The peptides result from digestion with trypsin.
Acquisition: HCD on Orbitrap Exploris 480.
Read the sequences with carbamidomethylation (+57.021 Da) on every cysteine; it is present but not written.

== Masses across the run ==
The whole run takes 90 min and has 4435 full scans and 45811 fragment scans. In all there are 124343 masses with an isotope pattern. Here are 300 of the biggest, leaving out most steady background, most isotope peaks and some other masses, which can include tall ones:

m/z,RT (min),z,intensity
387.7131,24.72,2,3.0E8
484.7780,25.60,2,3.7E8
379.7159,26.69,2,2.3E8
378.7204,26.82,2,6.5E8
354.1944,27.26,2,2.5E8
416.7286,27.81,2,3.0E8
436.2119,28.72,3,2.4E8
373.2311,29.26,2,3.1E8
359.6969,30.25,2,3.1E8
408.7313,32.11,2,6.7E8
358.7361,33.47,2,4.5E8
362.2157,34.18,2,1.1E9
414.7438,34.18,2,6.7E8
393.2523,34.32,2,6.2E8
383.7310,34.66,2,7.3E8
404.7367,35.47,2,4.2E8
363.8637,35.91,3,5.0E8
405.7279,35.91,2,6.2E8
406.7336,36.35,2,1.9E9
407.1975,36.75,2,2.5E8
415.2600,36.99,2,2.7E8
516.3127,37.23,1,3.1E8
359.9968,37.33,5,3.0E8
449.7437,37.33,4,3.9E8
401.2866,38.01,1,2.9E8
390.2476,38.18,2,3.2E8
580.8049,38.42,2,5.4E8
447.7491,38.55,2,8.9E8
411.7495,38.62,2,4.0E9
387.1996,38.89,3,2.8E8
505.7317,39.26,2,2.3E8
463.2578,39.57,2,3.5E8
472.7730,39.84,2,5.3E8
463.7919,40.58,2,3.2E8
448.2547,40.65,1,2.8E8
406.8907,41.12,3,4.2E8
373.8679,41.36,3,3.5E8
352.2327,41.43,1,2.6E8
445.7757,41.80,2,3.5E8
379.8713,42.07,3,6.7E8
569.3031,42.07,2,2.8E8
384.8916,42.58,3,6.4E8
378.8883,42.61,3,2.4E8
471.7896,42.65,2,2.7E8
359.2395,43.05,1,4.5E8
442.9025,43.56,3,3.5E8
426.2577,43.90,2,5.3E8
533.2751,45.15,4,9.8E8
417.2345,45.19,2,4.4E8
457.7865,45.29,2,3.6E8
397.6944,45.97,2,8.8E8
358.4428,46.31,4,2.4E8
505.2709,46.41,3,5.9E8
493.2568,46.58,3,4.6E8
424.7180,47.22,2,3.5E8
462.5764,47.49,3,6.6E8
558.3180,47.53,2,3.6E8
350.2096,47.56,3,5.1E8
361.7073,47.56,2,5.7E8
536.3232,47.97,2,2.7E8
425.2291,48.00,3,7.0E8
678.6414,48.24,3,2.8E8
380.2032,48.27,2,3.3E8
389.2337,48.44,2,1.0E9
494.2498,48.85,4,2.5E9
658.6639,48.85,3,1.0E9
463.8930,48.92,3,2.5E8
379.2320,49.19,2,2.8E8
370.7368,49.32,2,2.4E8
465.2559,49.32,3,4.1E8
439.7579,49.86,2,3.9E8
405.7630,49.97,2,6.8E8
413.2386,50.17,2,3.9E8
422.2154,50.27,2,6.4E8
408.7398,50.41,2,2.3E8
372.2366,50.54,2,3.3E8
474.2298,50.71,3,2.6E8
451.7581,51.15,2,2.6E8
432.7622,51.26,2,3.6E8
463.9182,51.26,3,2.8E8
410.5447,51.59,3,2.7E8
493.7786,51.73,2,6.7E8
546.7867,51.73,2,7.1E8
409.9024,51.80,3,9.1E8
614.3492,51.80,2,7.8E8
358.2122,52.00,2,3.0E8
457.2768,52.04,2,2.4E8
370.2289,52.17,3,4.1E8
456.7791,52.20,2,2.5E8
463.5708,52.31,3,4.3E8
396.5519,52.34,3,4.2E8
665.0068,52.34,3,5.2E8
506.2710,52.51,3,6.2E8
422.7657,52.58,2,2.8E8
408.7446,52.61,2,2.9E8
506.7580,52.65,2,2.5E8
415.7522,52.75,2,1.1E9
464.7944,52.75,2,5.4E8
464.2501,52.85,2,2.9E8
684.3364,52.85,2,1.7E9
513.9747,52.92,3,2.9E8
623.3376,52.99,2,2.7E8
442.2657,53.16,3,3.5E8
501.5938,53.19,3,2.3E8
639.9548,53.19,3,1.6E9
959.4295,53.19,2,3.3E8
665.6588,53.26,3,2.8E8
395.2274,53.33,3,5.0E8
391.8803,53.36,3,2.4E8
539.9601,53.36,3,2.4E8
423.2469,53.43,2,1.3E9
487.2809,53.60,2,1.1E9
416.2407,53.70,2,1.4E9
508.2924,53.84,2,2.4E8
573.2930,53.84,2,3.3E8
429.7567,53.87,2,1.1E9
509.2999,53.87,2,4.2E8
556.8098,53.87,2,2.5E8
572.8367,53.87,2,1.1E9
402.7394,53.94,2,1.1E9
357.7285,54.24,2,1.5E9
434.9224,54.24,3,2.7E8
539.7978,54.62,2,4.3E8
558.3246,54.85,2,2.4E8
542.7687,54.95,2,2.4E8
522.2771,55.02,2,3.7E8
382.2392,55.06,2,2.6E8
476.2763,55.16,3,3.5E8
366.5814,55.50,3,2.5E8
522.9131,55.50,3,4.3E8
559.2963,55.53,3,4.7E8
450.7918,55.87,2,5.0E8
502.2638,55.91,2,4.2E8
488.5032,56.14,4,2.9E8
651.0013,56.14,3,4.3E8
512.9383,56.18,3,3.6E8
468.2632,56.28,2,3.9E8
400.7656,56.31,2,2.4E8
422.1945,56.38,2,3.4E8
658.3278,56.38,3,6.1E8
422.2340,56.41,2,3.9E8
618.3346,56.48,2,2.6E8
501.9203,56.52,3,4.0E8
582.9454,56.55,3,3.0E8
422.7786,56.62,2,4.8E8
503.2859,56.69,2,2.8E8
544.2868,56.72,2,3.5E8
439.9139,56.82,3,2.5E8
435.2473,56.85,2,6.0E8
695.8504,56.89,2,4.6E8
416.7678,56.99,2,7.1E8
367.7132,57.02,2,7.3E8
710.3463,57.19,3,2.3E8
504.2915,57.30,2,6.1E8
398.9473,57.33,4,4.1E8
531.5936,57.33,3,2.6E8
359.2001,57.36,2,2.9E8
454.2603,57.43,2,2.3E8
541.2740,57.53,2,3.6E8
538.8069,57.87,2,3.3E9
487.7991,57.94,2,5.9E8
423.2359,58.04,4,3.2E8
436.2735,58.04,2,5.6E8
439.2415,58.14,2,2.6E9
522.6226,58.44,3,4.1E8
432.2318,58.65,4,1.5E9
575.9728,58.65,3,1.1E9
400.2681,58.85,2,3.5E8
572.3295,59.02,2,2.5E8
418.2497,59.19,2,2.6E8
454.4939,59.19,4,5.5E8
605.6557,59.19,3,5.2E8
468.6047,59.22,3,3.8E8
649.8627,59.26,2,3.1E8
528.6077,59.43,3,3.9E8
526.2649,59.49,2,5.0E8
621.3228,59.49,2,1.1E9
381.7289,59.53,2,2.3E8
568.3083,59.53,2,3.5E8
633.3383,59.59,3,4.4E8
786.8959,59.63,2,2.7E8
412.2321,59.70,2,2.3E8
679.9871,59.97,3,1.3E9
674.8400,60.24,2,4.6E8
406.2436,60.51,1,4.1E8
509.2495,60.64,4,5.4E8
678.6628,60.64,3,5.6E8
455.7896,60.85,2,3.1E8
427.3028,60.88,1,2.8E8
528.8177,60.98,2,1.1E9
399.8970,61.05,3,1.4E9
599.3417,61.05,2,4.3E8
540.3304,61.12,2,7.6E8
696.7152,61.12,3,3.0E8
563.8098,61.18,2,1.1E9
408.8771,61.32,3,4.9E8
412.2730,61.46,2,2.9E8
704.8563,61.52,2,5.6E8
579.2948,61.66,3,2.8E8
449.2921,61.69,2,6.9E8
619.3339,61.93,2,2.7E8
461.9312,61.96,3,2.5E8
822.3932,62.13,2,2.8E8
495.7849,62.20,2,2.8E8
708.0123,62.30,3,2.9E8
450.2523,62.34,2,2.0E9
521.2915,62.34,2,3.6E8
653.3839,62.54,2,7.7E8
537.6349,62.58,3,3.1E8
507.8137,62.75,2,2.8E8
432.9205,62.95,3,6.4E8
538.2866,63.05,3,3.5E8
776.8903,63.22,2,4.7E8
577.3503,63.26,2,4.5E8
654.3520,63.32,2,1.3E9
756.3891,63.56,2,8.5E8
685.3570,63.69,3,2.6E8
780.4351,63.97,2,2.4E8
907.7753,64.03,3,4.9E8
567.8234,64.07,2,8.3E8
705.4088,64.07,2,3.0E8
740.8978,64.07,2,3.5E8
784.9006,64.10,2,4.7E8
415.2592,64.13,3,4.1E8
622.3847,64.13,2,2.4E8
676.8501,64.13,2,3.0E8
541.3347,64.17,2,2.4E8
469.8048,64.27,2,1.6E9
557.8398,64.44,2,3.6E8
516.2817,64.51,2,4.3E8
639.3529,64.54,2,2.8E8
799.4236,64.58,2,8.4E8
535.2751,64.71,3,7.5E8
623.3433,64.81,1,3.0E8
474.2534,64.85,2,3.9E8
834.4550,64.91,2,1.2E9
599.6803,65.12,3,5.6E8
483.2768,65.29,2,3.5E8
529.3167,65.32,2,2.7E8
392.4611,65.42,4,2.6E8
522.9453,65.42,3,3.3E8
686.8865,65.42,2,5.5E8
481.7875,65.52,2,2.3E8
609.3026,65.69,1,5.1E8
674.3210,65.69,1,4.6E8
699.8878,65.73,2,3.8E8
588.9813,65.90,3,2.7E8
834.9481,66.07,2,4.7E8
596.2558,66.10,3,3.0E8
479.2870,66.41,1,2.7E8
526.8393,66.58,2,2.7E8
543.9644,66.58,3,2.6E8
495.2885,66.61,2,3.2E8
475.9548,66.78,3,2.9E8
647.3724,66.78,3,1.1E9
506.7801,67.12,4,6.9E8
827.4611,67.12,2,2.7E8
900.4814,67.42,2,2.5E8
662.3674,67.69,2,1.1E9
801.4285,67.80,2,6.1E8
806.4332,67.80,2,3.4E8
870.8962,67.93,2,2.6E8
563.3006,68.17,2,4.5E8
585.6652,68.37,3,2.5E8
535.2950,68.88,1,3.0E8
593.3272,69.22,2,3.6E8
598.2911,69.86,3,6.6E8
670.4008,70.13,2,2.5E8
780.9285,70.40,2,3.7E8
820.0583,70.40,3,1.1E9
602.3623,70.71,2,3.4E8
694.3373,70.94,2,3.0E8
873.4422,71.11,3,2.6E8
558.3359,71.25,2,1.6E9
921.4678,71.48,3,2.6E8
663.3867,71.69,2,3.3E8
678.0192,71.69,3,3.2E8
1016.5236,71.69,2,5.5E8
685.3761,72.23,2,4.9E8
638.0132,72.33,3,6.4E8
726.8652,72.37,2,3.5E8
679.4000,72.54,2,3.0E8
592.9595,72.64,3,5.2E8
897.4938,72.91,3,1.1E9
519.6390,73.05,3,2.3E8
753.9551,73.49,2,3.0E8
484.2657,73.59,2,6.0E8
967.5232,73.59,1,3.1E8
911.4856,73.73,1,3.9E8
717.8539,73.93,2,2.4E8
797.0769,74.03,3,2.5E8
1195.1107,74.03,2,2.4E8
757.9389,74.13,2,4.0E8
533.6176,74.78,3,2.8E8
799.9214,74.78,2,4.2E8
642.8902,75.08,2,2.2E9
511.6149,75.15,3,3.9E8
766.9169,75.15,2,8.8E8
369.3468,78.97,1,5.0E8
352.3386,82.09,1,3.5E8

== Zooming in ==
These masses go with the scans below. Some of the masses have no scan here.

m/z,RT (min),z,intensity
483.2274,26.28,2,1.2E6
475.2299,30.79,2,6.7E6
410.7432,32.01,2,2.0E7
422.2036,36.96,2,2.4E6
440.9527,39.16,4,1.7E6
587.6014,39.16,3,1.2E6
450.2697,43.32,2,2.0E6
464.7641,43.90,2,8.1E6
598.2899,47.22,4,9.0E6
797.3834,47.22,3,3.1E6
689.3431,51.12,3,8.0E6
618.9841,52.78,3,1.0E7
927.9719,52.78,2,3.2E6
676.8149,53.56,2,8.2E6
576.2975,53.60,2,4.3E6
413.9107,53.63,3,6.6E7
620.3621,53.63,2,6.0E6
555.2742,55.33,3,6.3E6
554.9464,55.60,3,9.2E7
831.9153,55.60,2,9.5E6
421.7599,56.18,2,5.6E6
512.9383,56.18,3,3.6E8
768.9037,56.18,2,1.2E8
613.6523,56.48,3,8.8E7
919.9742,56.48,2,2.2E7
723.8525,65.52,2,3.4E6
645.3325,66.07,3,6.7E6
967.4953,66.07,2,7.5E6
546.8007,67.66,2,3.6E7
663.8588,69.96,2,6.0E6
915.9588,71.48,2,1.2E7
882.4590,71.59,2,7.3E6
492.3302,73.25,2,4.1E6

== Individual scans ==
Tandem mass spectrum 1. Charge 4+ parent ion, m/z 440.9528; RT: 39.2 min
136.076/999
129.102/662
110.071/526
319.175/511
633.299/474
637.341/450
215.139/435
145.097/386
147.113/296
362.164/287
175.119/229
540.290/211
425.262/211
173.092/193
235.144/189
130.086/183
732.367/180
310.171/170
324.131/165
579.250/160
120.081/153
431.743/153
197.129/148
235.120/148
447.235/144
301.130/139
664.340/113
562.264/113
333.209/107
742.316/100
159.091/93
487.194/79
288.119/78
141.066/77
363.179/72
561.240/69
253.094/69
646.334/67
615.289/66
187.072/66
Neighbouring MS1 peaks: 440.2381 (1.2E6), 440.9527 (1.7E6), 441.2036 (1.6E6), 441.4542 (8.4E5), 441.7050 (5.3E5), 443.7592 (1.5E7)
Fragment annotation:
m/z 147.113: y1
m/z 447.235: y3
m/z 562.264: y4
m/z 633.299: y5
m/z 732.367: y6
m/z 173.092: b2
m/z 288.119: b3
m/z 129.102: y1-H2O
m/z 130.086: y1-NH3
m/z 615.289: y5-H2O
m/z 145.097: a2
m/z 187.072: int AD
m/z 235.120: int PH
m/z 253.094: int DH
m/z 301.130: int HY
m/z 324.131: int ADH
m/z 363.179: int PHQ
m/z 487.194: int ADHY
m/z 579.250: int PHQSE
m/z 742.316: int PHQSEY
m/z 110.071: imm(H)
m/z 136.076: imm(Y)
First choice: TADPHQSEYVADHYK, 99%

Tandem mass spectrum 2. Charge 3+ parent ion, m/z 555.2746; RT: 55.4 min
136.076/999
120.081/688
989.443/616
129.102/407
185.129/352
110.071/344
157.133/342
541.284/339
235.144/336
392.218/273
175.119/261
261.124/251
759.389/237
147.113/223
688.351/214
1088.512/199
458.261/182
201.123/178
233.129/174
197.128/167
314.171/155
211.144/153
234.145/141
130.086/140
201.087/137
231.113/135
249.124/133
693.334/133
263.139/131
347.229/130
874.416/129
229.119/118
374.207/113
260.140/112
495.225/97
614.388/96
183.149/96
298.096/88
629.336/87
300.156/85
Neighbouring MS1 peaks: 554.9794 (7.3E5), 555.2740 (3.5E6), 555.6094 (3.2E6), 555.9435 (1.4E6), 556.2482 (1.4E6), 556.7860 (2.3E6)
Fragment annotation:
m/z 175.119: y1
m/z 541.284: y5
m/z 688.351: y6
m/z 759.389: y7
m/z 874.416: y8
m/z 989.443: y9
m/z 495.225: y9^2
m/z 1088.512: y10
m/z 185.129: b2
m/z 314.171: b3
m/z 157.133: a2
m/z 201.087: int AE
m/z 201.123: int EV-CO
m/z 229.119: int EV
m/z 235.144: int VY-CO
m/z 263.139: int VY
m/z 300.156: int AEV
m/z 110.071: imm(H)
m/z 120.081: imm(F)
m/z 136.076: imm(Y)
First choice: LAEVYVN[Deamidated]DAFGTAHR, 99%

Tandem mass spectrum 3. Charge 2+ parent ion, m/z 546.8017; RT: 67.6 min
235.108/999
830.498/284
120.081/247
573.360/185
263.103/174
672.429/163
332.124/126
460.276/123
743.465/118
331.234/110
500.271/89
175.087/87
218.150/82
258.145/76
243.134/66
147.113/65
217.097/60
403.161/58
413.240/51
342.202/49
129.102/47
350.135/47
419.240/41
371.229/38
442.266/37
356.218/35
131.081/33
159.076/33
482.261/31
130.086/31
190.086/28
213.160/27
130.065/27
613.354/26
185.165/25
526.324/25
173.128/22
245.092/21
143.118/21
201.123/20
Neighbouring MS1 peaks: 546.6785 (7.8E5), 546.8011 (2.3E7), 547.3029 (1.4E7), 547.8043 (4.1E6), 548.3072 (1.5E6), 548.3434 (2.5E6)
Fragment annotation:
m/z 147.113: y1
m/z 218.150: y2
m/z 331.234: y3
m/z 460.276: y4
m/z 573.360: y5
m/z 672.429: y6
m/z 743.465: y7
m/z 830.498: y8
m/z 263.103: b2
m/z 350.135: b3
m/z 129.102: y1-H2O
m/z 130.086: y1-NH3
m/z 201.123: y2-NH3
m/z 442.266: y4-H2O
m/z 245.092: b2-H2O
m/z 332.124: b3-H2O
m/z 403.161: b4-H2O
m/z 235.108: a2
m/z 131.081: int SA-CO
m/z 159.076: int SA
m/z 185.165: int VI-CO
m/z 213.160: int VI
m/z 243.134: int IE
m/z 258.145: int SAV
m/z 342.202: int VIE
m/z 356.218: int IEL
m/z 371.229: int SAVI
m/z 413.240: int AVIE
m/z 120.081: imm(F)
First choice: DFSAVIELAK, 99%

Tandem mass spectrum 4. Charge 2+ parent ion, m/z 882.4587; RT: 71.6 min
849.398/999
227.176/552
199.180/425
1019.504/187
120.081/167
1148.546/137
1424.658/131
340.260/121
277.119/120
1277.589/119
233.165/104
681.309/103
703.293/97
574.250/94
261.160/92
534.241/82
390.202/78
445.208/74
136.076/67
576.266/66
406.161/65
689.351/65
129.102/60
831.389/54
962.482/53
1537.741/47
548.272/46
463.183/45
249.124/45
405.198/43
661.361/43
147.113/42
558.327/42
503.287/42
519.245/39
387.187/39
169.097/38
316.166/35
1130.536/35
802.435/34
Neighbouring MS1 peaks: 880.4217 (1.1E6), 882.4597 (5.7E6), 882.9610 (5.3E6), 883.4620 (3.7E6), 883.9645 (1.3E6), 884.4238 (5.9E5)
Fragment annotation:
m/z 147.113: y1
m/z 405.198: y3
m/z 534.241: y4
m/z 681.309: y5
m/z 849.398: y7
m/z 962.482: y8
m/z 1019.504: y9
m/z 1148.546: y10
m/z 1277.589: y11
m/z 1424.658: y12
m/z 1537.741: y13
m/z 227.176: b2
m/z 340.260: b3
m/z 802.435: b7
m/z 129.102: y1-H2O
m/z 387.187: y3-H2O
m/z 831.389: y7-H2O
m/z 1130.536: y10-H2O
m/z 199.180: a2
m/z 169.097: int PA
m/z 233.165: int IF-CO
m/z 249.124: int FE-CO
m/z 261.160: int IF
m/z 277.119: int FE
m/z 316.166: int PAF
m/z 390.202: int IFE
m/z 406.161: int FEE
m/z 445.208: int PAFE
m/z 463.183: int FEEG
m/z 503.287: int IIFE
m/z 519.245: int IFEE
m/z 574.250: int PAFEE
m/z 703.293: int PAFEEE
m/z 120.081: imm(F)
First choice: IIIFEEGIPAFEEEK, 99%

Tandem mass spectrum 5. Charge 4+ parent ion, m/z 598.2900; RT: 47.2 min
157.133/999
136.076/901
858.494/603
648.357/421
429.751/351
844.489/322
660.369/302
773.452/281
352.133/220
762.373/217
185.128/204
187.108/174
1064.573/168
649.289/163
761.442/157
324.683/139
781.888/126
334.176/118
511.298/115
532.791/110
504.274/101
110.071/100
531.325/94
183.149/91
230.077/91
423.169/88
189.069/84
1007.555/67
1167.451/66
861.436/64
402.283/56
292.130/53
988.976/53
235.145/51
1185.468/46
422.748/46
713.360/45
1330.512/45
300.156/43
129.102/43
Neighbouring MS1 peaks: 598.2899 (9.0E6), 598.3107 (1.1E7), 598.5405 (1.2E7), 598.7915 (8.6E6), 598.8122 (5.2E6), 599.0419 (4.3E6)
Fragment annotation:
m/z 187.108: y2
m/z 511.298: y5
m/z 648.357: y6
m/z 324.683: y6^2
m/z 761.442: y7
m/z 858.494: y8
m/z 429.751: y8^2
m/z 713.360: y13^2
m/z 781.888: y14^2
m/z 988.976: y18^2
m/z 185.128: b2
m/z 300.156: b3
m/z 157.133: a2
m/z 230.077: int DN
m/z 110.071: imm(H)
m/z 136.076: imm(Y)
First choice: AIDNGEEVHTDTSYPIHRPAPA, 90%

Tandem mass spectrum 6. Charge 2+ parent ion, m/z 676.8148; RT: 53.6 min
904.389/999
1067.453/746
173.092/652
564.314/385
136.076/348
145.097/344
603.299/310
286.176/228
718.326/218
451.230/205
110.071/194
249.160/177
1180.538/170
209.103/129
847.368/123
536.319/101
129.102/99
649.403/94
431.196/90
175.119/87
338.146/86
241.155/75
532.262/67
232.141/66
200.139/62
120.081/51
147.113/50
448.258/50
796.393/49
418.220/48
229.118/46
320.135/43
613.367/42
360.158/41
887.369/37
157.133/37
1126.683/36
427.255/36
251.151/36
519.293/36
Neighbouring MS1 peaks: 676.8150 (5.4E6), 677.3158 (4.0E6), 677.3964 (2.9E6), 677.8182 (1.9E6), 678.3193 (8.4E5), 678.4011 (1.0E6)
Fragment annotation:
m/z 175.119: y1
m/z 232.141: y2
m/z 418.220: y3
m/z 532.262: y4
m/z 603.299: y5
m/z 718.326: y6
m/z 847.368: y7
m/z 904.389: y8
m/z 1067.453: y9
m/z 1180.538: y10
m/z 173.092: b2
m/z 286.176: b3
m/z 887.369: y8-NH3
m/z 145.097: a2
m/z 136.076: imm(Y)
First choice: TALYGEDANWGR, 99%

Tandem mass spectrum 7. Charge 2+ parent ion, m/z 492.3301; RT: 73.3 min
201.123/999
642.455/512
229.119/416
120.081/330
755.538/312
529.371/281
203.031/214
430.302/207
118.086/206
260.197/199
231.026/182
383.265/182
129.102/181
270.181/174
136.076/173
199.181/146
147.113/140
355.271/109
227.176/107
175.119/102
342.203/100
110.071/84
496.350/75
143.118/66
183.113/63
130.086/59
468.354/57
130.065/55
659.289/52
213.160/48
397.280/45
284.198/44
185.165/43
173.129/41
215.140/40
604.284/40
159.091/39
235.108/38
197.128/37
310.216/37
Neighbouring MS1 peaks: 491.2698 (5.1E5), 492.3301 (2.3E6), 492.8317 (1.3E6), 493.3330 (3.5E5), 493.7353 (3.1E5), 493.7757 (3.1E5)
Fragment annotation:
m/z 147.113: y1
m/z 260.197: y2
m/z 430.302: y4
m/z 529.371: y5
m/z 642.455: y6
m/z 755.538: y7
m/z 229.119: b2
m/z 342.203: b3
m/z 129.102: y1-H2O
m/z 130.086: y1-NH3
m/z 355.271: y3-H2O
m/z 201.123: a2
m/z 185.165: int LV-CO
m/z 199.181: int LI-CO
m/z 213.160: int LV
m/z 227.176: int LI
m/z 270.181: int LVG
m/z 284.198: int GIL
m/z 383.265: int ILVG
First choice: DLILVGILK, 95%

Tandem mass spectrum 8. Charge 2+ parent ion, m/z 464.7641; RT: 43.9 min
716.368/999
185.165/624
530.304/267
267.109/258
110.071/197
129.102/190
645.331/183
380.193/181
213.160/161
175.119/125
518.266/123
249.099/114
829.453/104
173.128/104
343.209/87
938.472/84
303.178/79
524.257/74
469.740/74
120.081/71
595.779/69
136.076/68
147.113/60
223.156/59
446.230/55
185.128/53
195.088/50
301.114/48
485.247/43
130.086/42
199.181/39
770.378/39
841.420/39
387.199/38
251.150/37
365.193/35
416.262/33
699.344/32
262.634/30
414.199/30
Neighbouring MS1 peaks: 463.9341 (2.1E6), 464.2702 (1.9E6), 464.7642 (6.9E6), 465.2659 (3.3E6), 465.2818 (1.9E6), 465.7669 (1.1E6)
Fragment annotation:
m/z 175.119: y1
m/z 303.178: y3
m/z 416.262: y4
m/z 530.304: y5
m/z 645.331: y6
m/z 716.368: y7
m/z 829.453: y8
m/z 213.160: b2
m/z 699.344: y7-NH3
m/z 185.165: a2
m/z 185.128: int IA
m/z 301.114: int ADN
m/z 414.199: int IADN
First choice: VIADNIAGR, 99%

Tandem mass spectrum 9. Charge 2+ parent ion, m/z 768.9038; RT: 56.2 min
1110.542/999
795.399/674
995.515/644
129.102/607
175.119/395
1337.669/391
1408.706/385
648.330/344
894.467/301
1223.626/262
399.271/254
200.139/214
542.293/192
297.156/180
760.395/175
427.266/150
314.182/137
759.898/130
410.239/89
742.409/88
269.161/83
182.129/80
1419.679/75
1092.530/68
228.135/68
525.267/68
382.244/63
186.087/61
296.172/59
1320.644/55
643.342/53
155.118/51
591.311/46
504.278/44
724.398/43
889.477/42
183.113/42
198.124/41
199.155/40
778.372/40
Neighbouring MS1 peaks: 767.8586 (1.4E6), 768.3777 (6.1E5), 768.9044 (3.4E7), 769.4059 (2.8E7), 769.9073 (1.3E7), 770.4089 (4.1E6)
Fragment annotation:
m/z 175.119: y1
m/z 504.278: y4
m/z 591.311: y5
m/z 648.330: y6
m/z 795.399: y7
m/z 894.467: y8
m/z 995.515: y9
m/z 1110.542: y10
m/z 1223.626: y11
m/z 1337.669: y12
m/z 1408.706: y13
m/z 200.139: b2
m/z 314.182: b3
m/z 427.266: b4
m/z 542.293: b5
m/z 643.342: b6
m/z 742.409: b7
m/z 889.477: b8
m/z 778.372: y7-NH3
m/z 1092.530: y10-H2O
m/z 1320.644: y12-NH3
m/z 182.129: b2-H2O
m/z 183.113: b2-NH3
m/z 296.172: b3-H2O
m/z 297.156: b3-NH3
m/z 410.239: b4-NH3
m/z 525.267: b5-NH3
m/z 724.398: b7-H2O
m/z 399.271: a4
m/z 759.898: precursor-H2O^2
m/z 760.395: precursor-NH3^2
m/z 186.087: int AN
m/z 228.135: int NI
First choice: KANIDTVFGSTLDR, 99%

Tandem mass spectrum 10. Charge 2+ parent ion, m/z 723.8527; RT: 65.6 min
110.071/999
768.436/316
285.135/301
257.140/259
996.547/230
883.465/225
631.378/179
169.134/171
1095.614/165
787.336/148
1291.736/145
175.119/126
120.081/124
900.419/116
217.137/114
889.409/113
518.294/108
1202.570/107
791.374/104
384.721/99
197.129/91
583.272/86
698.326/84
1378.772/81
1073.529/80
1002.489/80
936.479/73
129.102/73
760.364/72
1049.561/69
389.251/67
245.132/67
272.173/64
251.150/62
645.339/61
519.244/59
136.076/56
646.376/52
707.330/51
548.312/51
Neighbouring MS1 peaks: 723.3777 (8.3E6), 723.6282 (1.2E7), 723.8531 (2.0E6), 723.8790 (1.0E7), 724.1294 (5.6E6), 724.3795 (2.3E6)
Fragment annotation:
m/z 175.119: y1
m/z 272.173: y2
m/z 645.339: y5
m/z 760.364: y6
m/z 889.409: y7
m/z 1002.489: y8
m/z 1073.529: y9
m/z 1202.570: y10
m/z 245.132: b2
m/z 217.137: a2
First choice: LMEALEDMEIPR, 99%

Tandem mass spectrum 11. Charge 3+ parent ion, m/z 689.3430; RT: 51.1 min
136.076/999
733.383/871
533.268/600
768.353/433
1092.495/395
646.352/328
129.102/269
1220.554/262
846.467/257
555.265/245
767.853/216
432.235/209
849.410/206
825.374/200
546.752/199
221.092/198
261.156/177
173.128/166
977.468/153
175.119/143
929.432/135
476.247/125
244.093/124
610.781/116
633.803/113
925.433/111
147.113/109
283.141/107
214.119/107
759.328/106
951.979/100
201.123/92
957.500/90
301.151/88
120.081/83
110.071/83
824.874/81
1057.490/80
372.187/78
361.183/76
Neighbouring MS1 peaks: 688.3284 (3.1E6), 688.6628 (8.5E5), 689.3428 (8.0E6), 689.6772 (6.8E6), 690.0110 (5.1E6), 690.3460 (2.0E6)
Fragment annotation:
m/z 147.113: y1
m/z 261.156: y2
m/z 476.247: y4
m/z 533.268: y5
m/z 646.352: y6
m/z 733.383: y7
m/z 846.467: y8
m/z 951.979: y17^2
m/z 221.092: b2
m/z 849.410: b7
m/z 977.468: b8
m/z 1092.495: b9
m/z 546.752: b9^2
m/z 1220.554: b10
m/z 610.781: b10^2
m/z 129.102: y1-H2O
m/z 372.187: y3-NH3
m/z 957.500: y9-NH3
m/z 173.128: int LS-CO
m/z 201.123: int LS
m/z 244.093: int QD
m/z 136.076: imm(Y)
First choice: YGLTREEQDQLSLGSQNK, 99%

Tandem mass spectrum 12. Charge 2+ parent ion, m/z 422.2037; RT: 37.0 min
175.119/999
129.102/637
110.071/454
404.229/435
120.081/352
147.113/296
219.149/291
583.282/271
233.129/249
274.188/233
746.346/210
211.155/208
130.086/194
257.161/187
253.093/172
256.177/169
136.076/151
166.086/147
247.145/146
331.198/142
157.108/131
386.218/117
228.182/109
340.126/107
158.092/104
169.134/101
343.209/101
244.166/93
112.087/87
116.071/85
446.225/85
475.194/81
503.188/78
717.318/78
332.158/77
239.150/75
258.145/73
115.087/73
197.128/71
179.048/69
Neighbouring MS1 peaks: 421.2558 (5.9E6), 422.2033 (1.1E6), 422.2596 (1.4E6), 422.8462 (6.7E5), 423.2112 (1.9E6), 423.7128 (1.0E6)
Fragment annotation:
m/z 147.113: y1
m/z 244.166: y2
m/z 331.198: y3
m/z 446.225: y4
m/z 583.282: y5
m/z 746.346: y6
m/z 129.102: y1-H2O
m/z 130.086: y1-NH3
m/z 233.129: a2
m/z 340.126: int HDS
m/z 503.188: int YHDS
m/z 110.071: imm(H)
m/z 136.076: imm(Y)
First choice: PYHDSPK, 99%

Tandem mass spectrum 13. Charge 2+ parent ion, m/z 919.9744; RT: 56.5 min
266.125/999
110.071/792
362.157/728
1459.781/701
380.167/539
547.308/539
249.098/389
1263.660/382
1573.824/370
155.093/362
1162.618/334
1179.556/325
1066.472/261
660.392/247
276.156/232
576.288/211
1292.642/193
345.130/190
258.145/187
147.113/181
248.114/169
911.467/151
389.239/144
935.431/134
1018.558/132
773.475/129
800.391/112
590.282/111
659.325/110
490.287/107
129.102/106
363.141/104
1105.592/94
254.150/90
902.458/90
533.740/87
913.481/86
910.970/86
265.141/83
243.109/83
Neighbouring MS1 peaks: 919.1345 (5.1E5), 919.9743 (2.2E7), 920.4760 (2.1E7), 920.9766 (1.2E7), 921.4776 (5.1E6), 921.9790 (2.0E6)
Fragment annotation:
m/z 147.113: y1
m/z 276.156: y2
m/z 389.239: y3
m/z 490.287: y4
m/z 547.308: y5
m/z 660.392: y6
m/z 773.475: y7
m/z 1018.558: y10
m/z 1105.592: y11
m/z 1162.618: y12
m/z 1263.660: y13
m/z 1459.781: y15
m/z 1573.824: y16
m/z 266.125: b2
m/z 380.167: b3
m/z 576.288: b5
m/z 935.431: b10
m/z 1066.472: b11
m/z 533.740: b11^2
m/z 1179.556: b12
m/z 590.282: b12^2
m/z 1292.642: b13
m/z 129.102: y1-H2O
m/z 258.145: y2-H2O
m/z 248.114: b2-H2O
m/z 249.098: b2-NH3
m/z 362.157: b3-H2O
m/z 363.141: b3-NH3
m/z 659.325: b6-H2O
m/z 910.970: precursor-H2O^2
m/z 911.467: precursor-NH3^2
m/z 243.109: int QN
m/z 110.071: imm(H)
First choice: HQNPVTGSGGMLIGTIEK, 99%

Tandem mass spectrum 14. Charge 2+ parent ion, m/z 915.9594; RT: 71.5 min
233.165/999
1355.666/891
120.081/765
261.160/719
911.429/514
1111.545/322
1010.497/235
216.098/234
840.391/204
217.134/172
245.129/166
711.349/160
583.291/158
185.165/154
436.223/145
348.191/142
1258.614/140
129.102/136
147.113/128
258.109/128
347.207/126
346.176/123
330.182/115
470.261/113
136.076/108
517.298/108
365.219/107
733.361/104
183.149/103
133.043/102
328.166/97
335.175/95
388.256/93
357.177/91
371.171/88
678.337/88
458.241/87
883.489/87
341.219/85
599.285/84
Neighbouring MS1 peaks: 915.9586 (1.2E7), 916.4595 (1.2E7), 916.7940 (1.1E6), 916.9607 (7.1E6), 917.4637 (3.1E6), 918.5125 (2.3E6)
Fragment annotation:
m/z 147.113: y1
m/z 335.175: y3
m/z 436.223: y4
m/z 583.291: y5
m/z 711.349: y6
m/z 840.391: y7
m/z 911.429: y8
m/z 1010.497: y9
m/z 1111.545: y10
m/z 1258.614: y11
m/z 1355.666: y12
m/z 678.337: y12^2
m/z 261.160: b2
m/z 348.191: b3
m/z 129.102: y1-H2O
m/z 733.361: y13-H2O^2
m/z 330.182: b3-H2O
m/z 458.241: b4-H2O
m/z 233.165: a2
m/z 216.098: int SQ
m/z 217.134: int PF-CO
m/z 245.129: int PF
m/z 258.109: int EQ
m/z 328.166: int PFT-H2O
m/z 346.176: int PFT
m/z 120.081: imm(F)
First choice: FLSQPFTVAEQFTGMK, 99%

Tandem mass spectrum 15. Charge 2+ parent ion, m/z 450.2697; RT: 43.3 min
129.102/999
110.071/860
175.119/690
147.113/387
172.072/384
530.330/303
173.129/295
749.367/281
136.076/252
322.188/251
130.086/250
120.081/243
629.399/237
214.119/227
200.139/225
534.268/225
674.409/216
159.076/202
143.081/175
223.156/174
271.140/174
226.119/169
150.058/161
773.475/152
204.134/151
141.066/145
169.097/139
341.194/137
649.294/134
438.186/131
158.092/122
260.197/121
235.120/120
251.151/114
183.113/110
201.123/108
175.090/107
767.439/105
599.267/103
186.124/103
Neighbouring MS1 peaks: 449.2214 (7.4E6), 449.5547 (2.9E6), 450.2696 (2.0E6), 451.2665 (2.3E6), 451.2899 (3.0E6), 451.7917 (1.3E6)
Fragment annotation:
m/z 147.113: y1
m/z 260.197: y2
m/z 530.330: y5
m/z 629.399: y6
m/z 172.072: b2
m/z 271.140: b3
m/z 129.102: y1-H2O
m/z 130.086: y1-NH3
First choice: GNVVAAQIK, 85%

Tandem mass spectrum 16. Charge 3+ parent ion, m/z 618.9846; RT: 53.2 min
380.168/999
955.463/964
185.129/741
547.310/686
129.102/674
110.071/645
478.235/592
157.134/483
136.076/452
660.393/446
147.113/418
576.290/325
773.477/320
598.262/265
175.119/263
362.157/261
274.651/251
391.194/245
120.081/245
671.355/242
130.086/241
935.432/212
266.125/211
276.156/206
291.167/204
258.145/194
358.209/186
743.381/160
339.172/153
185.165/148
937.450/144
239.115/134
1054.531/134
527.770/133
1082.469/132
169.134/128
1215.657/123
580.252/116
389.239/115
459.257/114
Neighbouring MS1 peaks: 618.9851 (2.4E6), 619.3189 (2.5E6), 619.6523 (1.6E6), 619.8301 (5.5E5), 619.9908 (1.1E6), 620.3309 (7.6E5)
Against scan 13, this peptide measures about 16.00 Da heavier. Shared peaks include scan 13's b5, b10, y1, y2, y3, y5, y6 and y7. Shifted by that mass: that scan's b11 to 1082.469.
Fragment annotation:
m/z 147.113: y1
m/z 276.156: y2
m/z 389.239: y3
m/z 547.310: y5
m/z 660.393: y6
m/z 773.477: y7
m/z 266.125: b2
m/z 380.168: b3
m/z 239.115: b4^2
m/z 576.290: b5
m/z 339.172: b6^2
m/z 935.432: b10
m/z 1082.469: b11
m/z 129.102: y1-H2O
m/z 130.086: y1-NH3
m/z 258.145: y2-H2O
m/z 1215.657: y13-CH4SO
m/z 362.157: b3-H2O
m/z 110.071: imm(H)
First choice: HQNPVTGSGGM[Oxidation]LIGTIEK, 99%

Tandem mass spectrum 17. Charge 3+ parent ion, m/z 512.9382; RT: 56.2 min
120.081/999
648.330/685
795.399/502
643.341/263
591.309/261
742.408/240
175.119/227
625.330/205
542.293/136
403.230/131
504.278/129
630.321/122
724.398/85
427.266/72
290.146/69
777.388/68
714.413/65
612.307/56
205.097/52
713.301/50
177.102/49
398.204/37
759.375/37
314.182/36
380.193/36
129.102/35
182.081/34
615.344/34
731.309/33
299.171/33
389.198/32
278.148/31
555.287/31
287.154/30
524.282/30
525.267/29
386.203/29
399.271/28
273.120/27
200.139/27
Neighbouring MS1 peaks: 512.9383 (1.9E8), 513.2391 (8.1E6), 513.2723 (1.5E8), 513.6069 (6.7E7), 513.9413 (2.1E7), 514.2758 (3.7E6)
The same neutral mass as scan 9, at another charge and at about the same time. The peaks in common include that scan's b5, b6, b7, y1, y4, y5, y6 and y7.
Fragment annotation:
m/z 175.119: y1
m/z 290.146: y2
m/z 403.230: y3
m/z 504.278: y4
m/z 591.309: y5
m/z 648.330: y6
m/z 795.399: y7
m/z 398.204: y7^2
m/z 200.139: b2
m/z 314.182: b3
m/z 427.266: b4
m/z 542.293: b5
m/z 643.341: b6
m/z 742.408: b7
m/z 273.120: y2-NH3
m/z 386.203: y3-NH3
m/z 287.154: y5-H2O^2
m/z 630.321: y6-H2O
m/z 777.388: y7-H2O
m/z 389.198: y7-H2O^2
m/z 524.282: b5-H2O
m/z 525.267: b5-NH3
m/z 625.330: b6-H2O
m/z 724.398: b7-H2O
m/z 399.271: a4
m/z 615.344: a6
m/z 714.413: a7
m/z 177.102: int FG-CO
m/z 205.097: int FG
m/z 299.171: int ANI
m/z 120.081: imm(F)
First choice: KANIDTVFGSTLDR, 99%

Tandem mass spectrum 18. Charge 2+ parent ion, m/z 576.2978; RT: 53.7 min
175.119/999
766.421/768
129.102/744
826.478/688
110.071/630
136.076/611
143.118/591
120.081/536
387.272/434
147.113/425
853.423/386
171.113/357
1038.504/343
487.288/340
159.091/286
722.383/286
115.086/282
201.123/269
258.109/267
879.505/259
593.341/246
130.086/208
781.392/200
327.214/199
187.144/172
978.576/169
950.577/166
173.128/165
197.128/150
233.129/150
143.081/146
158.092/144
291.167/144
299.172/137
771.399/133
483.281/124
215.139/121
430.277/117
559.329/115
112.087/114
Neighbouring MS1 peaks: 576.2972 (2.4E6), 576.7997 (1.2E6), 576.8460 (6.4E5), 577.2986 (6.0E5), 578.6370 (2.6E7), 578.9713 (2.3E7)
Fragment annotation:
m/z 175.119: y1
m/z 430.277: y4
m/z 593.341: y5
m/z 722.383: y6
m/z 853.423: y7
m/z 1038.504: y9
m/z 171.113: b2
m/z 299.172: b3
m/z 158.092: y1-NH3
m/z 143.118: a2
m/z 112.087: imm(R-NH3)
m/z 136.076: imm(Y)
First choice: IGQMEYLAAR, 99%

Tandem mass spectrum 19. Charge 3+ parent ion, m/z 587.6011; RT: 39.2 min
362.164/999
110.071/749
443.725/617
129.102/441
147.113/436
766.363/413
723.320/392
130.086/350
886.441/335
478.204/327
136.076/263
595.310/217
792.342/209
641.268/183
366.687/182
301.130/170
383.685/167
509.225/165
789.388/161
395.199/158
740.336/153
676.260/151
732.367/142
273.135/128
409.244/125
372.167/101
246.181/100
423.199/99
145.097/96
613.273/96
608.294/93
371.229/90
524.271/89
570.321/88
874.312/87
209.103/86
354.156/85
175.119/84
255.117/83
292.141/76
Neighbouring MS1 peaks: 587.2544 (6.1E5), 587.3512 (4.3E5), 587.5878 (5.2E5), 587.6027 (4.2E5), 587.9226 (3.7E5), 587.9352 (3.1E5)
Fragment annotation:
m/z 147.113: y1
m/z 732.367: y6
m/z 366.687: y6^2
m/z 129.102: y1-H2O
m/z 130.086: y1-NH3
m/z 145.097: a2
m/z 423.199: int VADH
m/z 478.204: int DPHQ
m/z 110.071: imm(H)
m/z 136.076: imm(Y)
First choice: TADPHQSEYVADHYK, 50%

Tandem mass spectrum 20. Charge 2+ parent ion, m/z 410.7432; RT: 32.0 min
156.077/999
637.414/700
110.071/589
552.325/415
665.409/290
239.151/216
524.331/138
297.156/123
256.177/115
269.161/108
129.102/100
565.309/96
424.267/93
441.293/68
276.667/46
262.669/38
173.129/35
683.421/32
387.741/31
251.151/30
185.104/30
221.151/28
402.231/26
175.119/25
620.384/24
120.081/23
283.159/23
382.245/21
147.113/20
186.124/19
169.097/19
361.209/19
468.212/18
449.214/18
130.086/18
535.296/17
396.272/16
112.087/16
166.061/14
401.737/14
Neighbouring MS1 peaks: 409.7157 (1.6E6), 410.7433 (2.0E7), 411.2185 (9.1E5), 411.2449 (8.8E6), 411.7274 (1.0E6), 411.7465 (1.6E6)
Fragment annotation:
m/z 156.077: y1
m/z 269.161: y2
m/z 565.309: y5
m/z 283.159: y5^2
m/z 361.209: y6^2
m/z 256.177: b2
m/z 424.267: b4
m/z 552.325: b5
m/z 276.667: b5^2
m/z 665.409: b6
m/z 251.151: y2-H2O
m/z 239.151: b2-NH3
m/z 535.296: b5-NH3
m/z 396.272: a4
m/z 524.331: a5
m/z 637.414: a6
m/z 401.737: precursor-H2O^2
m/z 402.231: precursor-NH3^2
m/z 169.097: int PA
m/z 297.156: int PAQ
m/z 110.071: imm(H)
m/z 112.087: imm(R-NH3)
First choice: VRPAQLH, 95%

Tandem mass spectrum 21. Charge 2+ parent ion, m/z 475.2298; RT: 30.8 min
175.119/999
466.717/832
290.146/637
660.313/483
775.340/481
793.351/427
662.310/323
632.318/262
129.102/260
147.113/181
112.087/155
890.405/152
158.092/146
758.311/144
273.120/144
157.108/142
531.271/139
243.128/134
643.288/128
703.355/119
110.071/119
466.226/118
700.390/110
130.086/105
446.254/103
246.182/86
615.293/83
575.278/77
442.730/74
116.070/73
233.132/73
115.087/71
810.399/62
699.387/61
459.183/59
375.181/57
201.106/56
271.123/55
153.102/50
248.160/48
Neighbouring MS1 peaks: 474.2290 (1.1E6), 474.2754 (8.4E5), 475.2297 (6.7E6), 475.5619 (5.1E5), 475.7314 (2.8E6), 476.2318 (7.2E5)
Fragment annotation:
m/z 175.119: y1
m/z 290.146: y2
m/z 575.278: y5
m/z 662.310: y6
m/z 793.351: y7
m/z 375.181: b3
m/z 531.271: b5
m/z 660.313: b6
m/z 775.340: b7
m/z 157.108: y1-H2O
m/z 158.092: y1-NH3
m/z 273.120: y2-NH3
m/z 459.183: y4-NH3
m/z 271.123: b2-NH3
m/z 643.288: b6-NH3
m/z 758.311: b7-NH3
m/z 632.318: a6
m/z 466.226: precursor-H2O^2
m/z 466.717: precursor-NH3^2
m/z 112.087: imm(R-NH3)
First choice: RMSVGEDR, 99%

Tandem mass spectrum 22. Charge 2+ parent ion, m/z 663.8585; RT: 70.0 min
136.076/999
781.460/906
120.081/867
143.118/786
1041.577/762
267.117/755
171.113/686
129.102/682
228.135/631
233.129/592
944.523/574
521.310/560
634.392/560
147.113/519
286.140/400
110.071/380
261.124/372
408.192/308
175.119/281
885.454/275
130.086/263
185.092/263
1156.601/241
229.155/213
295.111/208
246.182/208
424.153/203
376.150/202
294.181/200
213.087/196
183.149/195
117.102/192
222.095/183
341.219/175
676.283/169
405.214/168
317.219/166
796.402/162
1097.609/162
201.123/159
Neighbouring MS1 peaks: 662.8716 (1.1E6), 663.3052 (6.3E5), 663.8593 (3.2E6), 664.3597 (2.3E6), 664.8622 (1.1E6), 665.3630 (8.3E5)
Fragment annotation:
m/z 147.113: y1
m/z 246.182: y2
m/z 317.219: y3
m/z 521.310: y5
m/z 634.392: y6
m/z 781.460: y7
m/z 944.523: y8
m/z 1041.577: y9
m/z 1156.601: y10
m/z 171.113: b2
m/z 286.140: b3
m/z 129.102: y1-H2O
m/z 130.086: y1-NH3
m/z 229.155: y2-NH3
m/z 143.118: a2
m/z 185.092: int DP-CO
m/z 213.087: int DP
m/z 233.129: int PY-CO
m/z 261.124: int PY
m/z 376.150: int DPY
m/z 408.192: int PYF
m/z 120.081: imm(F)
m/z 136.076: imm(Y)
First choice: VADPYFLGFAVK, 99%

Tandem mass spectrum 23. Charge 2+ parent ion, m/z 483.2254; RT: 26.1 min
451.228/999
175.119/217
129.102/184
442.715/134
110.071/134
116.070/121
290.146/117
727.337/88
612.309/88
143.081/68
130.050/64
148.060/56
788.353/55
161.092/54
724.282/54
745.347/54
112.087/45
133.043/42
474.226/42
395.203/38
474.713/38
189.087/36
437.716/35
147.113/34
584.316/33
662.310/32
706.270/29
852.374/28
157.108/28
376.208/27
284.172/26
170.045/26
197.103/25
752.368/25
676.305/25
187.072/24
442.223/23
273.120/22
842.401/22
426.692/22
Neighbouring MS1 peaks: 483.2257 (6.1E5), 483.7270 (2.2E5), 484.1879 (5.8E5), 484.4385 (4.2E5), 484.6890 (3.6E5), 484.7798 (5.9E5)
Compared with scan 21, the neutral mass is about 15.99 Da heavier. Recurring here: scan 21's y1, y2 and y6. Shifted by that mass: scan 21's b6 to 676.305.
Fragment annotation:
m/z 175.119: y1
m/z 290.146: y2
m/z 662.310: y6
m/z 676.305: b6
m/z 157.108: y1-H2O
m/z 273.120: y2-NH3
m/z 745.347: y7-CH4SO
m/z 612.309: b6-CH4SO
m/z 727.337: b7-CH4SO
m/z 451.228: precursor-CH4SO^2
m/z 474.226: precursor-H2O^2
m/z 474.713: precursor-NH3^2
m/z 112.087: imm(R-NH3)
First choice: RM[Oxidation]SVGEDR, 90%

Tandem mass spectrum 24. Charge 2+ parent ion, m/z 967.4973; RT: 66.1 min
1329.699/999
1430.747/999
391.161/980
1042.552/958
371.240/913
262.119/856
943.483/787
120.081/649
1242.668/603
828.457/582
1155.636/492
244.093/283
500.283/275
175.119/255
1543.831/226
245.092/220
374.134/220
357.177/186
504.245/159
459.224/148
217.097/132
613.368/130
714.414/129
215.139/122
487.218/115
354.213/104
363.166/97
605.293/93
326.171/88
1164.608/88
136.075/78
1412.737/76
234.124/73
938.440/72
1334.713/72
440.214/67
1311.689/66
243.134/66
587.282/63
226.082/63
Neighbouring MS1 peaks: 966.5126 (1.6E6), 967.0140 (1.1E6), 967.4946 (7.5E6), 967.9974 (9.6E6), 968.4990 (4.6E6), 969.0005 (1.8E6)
Fragment annotation:
m/z 175.119: y1
m/z 371.240: y3
m/z 500.283: y4
m/z 613.368: y5
m/z 714.414: y6
m/z 828.457: y7
m/z 943.483: y8
m/z 1042.552: y9
m/z 1155.636: y10
m/z 1242.668: y11
m/z 1329.699: y12
m/z 1430.747: y13
m/z 1543.831: y14
m/z 262.119: b2
m/z 391.161: b3
m/z 504.245: b4
m/z 605.293: b5
m/z 354.213: y3-NH3
m/z 1311.689: y12-H2O
m/z 1412.737: y13-H2O
m/z 245.092: b2-NH3
m/z 374.134: b3-NH3
m/z 487.218: b4-NH3
m/z 587.282: b5-H2O
m/z 234.124: a2
m/z 363.166: a3
m/z 215.139: int LT
m/z 226.082: int NE-H2O
m/z 243.134: int EL
m/z 244.093: int NE
m/z 326.171: int EPV
m/z 357.177: int NEL
m/z 120.081: imm(F)
First choice: FNELTSSLVDNTLEPVR, 99%

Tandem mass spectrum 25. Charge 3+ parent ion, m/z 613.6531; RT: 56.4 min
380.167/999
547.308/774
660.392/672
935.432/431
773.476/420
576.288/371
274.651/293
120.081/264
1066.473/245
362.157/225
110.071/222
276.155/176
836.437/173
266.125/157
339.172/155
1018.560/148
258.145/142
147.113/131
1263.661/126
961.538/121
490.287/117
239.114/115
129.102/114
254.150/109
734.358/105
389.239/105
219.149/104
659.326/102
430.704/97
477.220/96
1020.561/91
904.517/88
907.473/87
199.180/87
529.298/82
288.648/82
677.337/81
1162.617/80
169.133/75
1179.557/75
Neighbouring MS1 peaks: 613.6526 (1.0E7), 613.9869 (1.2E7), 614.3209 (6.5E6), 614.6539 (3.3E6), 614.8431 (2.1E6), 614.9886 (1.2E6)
Same neutral mass as scan 13, at another charge and at about the same time. The peaks in common include that scan's y3, y4, y5, y6, y7, y10, y12 and y13.
Fragment annotation:
m/z 147.113: y1
m/z 276.155: y2
m/z 389.239: y3
m/z 490.287: y4
m/z 547.308: y5
m/z 660.392: y6
m/z 773.476: y7
m/z 904.517: y8
m/z 961.538: y9
m/z 1018.560: y10
m/z 1162.617: y12
m/z 1263.661: y13
m/z 266.125: b2
m/z 380.167: b3
m/z 477.220: b4
m/z 239.114: b4^2
m/z 576.288: b5
m/z 288.648: b5^2
m/z 677.337: b6
m/z 339.172: b6^2
m/z 734.358: b7
m/z 935.432: b10
m/z 1066.473: b11
m/z 1179.557: b12
m/z 129.102: y1-H2O
m/z 258.145: y2-H2O
m/z 529.298: y5-H2O
m/z 362.157: b3-H2O
m/z 659.326: b6-H2O
m/z 430.704: b9-H2O^2
m/z 110.071: imm(H)
First choice: HQNPVTGSGGMLIGTIEK, 99%

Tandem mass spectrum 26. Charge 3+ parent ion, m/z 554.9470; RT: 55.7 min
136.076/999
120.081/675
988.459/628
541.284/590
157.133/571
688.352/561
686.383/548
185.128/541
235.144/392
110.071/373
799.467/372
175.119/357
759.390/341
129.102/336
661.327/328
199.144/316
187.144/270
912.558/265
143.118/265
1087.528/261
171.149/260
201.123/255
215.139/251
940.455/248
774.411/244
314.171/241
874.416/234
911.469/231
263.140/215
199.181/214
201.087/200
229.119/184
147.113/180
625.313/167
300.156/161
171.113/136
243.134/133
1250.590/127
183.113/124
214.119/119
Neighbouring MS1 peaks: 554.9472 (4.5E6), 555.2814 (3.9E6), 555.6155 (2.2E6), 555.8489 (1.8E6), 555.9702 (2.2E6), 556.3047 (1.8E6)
Against scan 2, the neutral mass is about 0.98 Da lighter. Shared peaks include that scan's b2, b3, y1, y5, y6, y7 and y8. Shifted by that mass: that scan's y9 to 988.459, y10 to 1087.528.
Fragment annotation:
m/z 175.119: y1
m/z 541.284: y5
m/z 688.352: y6
m/z 759.390: y7
m/z 874.416: y8
m/z 988.459: y9
m/z 1087.528: y10
m/z 1250.590: y11
m/z 185.128: b2
m/z 314.171: b3
m/z 157.133: a2
m/z 201.087: int AE
m/z 201.123: int EV-CO
m/z 214.119: int VN
m/z 229.119: int EV
m/z 235.144: int VY-CO
m/z 263.140: int VY
m/z 300.156: int AEV
m/z 110.071: imm(H)
m/z 120.081: imm(F)
m/z 136.076: imm(Y)
First choice: LAEVYVNDAFGTAHR, 99%

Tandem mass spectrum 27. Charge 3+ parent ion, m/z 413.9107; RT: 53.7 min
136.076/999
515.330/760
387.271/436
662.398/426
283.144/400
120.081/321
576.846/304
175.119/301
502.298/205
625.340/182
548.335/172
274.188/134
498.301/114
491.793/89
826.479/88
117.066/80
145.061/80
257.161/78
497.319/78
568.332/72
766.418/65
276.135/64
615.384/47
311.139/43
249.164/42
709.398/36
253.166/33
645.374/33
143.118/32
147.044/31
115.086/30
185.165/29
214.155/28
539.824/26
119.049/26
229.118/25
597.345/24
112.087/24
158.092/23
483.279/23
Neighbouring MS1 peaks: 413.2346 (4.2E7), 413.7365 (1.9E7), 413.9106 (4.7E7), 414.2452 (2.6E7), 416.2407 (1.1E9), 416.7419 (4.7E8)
Fragment annotation:
m/z 175.119: y1
m/z 274.188: y2
m/z 387.271: y3
m/z 502.298: y4
m/z 615.384: y5
m/z 826.479: y7
m/z 491.793: y8^2
m/z 548.335: y9^2
m/z 576.846: y10^2
m/z 145.061: b2
m/z 625.340: b6
m/z 158.092: y1-NH3
m/z 257.161: y2-NH3
m/z 483.279: y8-NH3^2
m/z 539.824: y9-NH3^2
m/z 568.332: y10-NH3^2
m/z 117.066: a2
m/z 597.345: a6
m/z 112.087: imm(R-NH3)
First choice: SGIRPNLDLVR, 99%

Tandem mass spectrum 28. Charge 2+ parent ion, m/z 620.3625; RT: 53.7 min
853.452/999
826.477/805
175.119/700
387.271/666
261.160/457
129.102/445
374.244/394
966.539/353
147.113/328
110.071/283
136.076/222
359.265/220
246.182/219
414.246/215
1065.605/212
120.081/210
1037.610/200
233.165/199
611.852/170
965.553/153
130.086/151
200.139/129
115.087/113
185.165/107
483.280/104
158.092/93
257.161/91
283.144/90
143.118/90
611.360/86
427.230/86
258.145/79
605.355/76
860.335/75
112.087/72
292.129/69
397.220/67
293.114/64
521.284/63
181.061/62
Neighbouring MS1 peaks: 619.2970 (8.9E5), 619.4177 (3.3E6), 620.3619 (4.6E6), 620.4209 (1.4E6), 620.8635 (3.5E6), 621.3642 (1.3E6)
The same neutral mass as scan 27, at another charge and at about the same time. Recurring here: scan 27's y1, y3 and y7.
Fragment annotation:
m/z 175.119: y1
m/z 387.271: y3
m/z 826.477: y7
m/z 258.145: b3
m/z 414.246: b4
m/z 853.452: b8
m/z 427.230: b8^2
m/z 966.539: b9
m/z 1065.605: b10
m/z 158.092: y1-NH3
m/z 257.161: y2-NH3
m/z 965.553: y8-NH3
m/z 483.280: y8-NH3^2
m/z 397.220: b4-NH3
m/z 1037.610: a10
m/z 611.360: precursor-H2O^2
m/z 611.852: precursor-NH3^2
m/z 112.087: imm(R-NH3)
First choice: SGIRPNLDLVR, 99%

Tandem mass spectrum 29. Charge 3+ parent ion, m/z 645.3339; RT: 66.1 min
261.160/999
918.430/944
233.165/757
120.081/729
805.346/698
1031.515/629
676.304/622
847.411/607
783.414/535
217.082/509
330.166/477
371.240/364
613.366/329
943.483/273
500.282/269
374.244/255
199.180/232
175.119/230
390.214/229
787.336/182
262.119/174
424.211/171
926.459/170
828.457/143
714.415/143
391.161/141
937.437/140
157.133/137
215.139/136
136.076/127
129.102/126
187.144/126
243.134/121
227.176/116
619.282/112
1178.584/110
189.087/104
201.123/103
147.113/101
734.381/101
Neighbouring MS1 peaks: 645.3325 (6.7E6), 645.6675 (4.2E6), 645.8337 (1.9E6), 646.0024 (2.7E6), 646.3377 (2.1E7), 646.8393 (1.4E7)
The same neutral mass as scan 24, in a different charge state and at about the same time. The peaks in common include scan 24's b3, y1, y3, y4, y5, y6, y7 and y8.
Fragment annotation:
m/z 175.119: y1
m/z 371.240: y3
m/z 500.282: y4
m/z 613.366: y5
m/z 714.415: y6
m/z 828.457: y7
m/z 943.483: y8
m/z 262.119: b2
m/z 391.161: b3
m/z 926.459: y8-NH3
m/z 120.081: imm(F)
First choice: FNELTSSLVDNTLEPVR, 99%

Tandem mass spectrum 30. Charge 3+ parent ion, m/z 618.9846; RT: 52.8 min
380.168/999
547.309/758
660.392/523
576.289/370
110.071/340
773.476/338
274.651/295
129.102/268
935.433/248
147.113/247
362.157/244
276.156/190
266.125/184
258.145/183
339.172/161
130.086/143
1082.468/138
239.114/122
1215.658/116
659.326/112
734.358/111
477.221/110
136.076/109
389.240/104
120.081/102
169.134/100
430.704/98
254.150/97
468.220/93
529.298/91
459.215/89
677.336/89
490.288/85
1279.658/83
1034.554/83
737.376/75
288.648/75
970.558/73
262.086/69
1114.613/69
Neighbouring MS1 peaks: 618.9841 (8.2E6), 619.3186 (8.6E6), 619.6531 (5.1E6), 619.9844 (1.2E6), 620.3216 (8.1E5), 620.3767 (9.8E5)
The same precursor as scan 16 and at about the same time. Shared peaks include scan 16's b10, b11, y1, y2, y3, y5, y6 and y7.
Fragment annotation:
m/z 147.113: y1
m/z 276.156: y2
m/z 389.240: y3
m/z 490.288: y4
m/z 547.309: y5
m/z 660.392: y6
m/z 773.476: y7
m/z 1034.554: y10
m/z 1279.658: y13
m/z 266.125: b2
m/z 380.168: b3
m/z 477.221: b4
m/z 239.114: b4^2
m/z 576.289: b5
m/z 288.648: b5^2
m/z 677.336: b6
m/z 339.172: b6^2
m/z 734.358: b7
m/z 935.433: b10
m/z 468.220: b10^2
m/z 1082.468: b11
m/z 129.102: y1-H2O
m/z 130.086: y1-NH3
m/z 258.145: y2-H2O
m/z 529.298: y5-H2O
m/z 970.558: y10-CH4SO
m/z 1114.613: y12-CH4SO
m/z 1215.658: y13-CH4SO
m/z 362.157: b3-H2O
m/z 659.326: b6-H2O
m/z 430.704: b9-H2O^2
m/z 262.086: int GGM[Oxidation]
m/z 110.071: imm(H)
First choice: HQNPVTGSGGM[Oxidation]LIGTIEK, 99%

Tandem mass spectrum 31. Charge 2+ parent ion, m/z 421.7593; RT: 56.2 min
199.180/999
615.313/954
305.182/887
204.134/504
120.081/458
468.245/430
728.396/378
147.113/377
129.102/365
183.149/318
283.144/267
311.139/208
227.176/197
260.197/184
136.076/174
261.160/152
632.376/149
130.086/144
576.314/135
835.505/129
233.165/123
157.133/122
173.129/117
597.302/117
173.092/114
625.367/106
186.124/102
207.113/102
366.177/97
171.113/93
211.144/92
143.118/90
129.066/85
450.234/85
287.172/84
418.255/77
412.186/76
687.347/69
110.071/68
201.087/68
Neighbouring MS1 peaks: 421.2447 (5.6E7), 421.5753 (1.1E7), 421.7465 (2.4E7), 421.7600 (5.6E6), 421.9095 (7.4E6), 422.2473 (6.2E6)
Fragment annotation:
m/z 147.113: y1
m/z 632.376: y6
m/z 211.144: b2
m/z 625.367: b6
m/z 129.102: y1-H2O
m/z 130.086: y1-NH3
m/z 183.149: a2
m/z 120.081: imm(F)
First choice: PIFGPIAK, 45%

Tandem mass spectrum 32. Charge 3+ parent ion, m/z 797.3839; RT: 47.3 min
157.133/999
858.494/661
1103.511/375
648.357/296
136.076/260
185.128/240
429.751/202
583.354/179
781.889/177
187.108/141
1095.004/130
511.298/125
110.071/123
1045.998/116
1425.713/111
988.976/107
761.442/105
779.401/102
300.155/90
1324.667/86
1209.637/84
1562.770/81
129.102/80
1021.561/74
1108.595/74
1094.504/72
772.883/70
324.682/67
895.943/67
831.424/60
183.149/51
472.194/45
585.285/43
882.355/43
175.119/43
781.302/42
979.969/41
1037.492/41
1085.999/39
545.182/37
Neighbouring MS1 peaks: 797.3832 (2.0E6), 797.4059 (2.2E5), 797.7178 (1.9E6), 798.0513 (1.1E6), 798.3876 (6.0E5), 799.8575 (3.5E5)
Same neutral mass as scan 5, at another charge and at about the same time. The peaks in common include scan 5's y5, y6, y6^2, y7, y8, y8^2, y14^2 and y18^2.
Fragment annotation:
m/z 187.108: y2
m/z 511.298: y5
m/z 648.357: y6
m/z 324.682: y6^2
m/z 761.442: y7
m/z 858.494: y8
m/z 429.751: y8^2
m/z 1021.561: y9
m/z 1108.595: y10
m/z 1209.637: y11
m/z 1324.667: y12
m/z 1425.713: y13
m/z 1562.770: y14
m/z 781.889: y14^2
m/z 831.424: y15^2
m/z 895.943: y16^2
m/z 988.976: y18^2
m/z 1045.998: y19^2
m/z 1103.511: y20^2
m/z 185.128: b2
m/z 300.155: b3
m/z 772.883: y14-H2O^2
m/z 979.969: y18-H2O^2
m/z 1037.492: y19-NH3^2
m/z 1094.504: y20-H2O^2
m/z 1095.004: y20-NH3^2
m/z 157.133: a2
m/z 110.071: imm(H)
m/z 136.076: imm(Y)
First choice: AIDNGEEVHTDTSYPIHRPAPA, 99%

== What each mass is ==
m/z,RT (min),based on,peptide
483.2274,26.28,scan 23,RM[Oxidation]SVGEDR
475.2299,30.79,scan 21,RMSVGEDR
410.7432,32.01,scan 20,VRPAQLH
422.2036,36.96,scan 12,PYHDSPK
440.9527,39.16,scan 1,TADPHQSEYVADHYK
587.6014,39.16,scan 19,TADPHQSEYVADHYK (uncertain)
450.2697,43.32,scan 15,GNVVAAQIK
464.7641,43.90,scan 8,VIADNIAGR
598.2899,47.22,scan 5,AIDNGEEVHTDTSYPIHRPAPA
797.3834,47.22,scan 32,AIDNGEEVHTDTSYPIHRPAPA
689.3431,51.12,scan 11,YGLTREEQDQLSLGSQNK
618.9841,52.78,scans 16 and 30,HQNPVTGSGGM[Oxidation]LIGTIEK
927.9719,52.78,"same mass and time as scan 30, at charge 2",HQNPVTGSGGM[Oxidation]LIGTIEK
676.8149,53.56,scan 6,TALYGEDANWGR
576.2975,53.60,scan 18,IGQMEYLAAR
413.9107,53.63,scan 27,SGIRPNLDLVR
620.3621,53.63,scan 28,SGIRPNLDLVR
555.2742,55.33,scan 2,LAEVYVN[Deamidated]DAFGTAHR
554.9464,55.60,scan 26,LAEVYVNDAFGTAHR
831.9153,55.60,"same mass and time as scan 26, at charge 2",LAEVYVNDAFGTAHR
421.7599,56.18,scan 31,PIFGPIAK (only a guess)
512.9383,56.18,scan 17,KANIDTVFGSTLDR
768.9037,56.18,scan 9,KANIDTVFGSTLDR
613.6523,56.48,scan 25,HQNPVTGSGGMLIGTIEK
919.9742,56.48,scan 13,HQNPVTGSGGMLIGTIEK
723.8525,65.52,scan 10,LMEALEDMEIPR
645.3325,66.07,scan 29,FNELTSSLVDNTLEPVR
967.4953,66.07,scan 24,FNELTSSLVDNTLEPVR
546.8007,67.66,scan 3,DFSAVIELAK
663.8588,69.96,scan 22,VADPYFLGFAVK
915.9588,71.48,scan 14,FLSQPFTVAEQFTGMK
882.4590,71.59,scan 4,IIIFEEGIPAFEEEK
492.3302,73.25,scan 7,DLILVGILK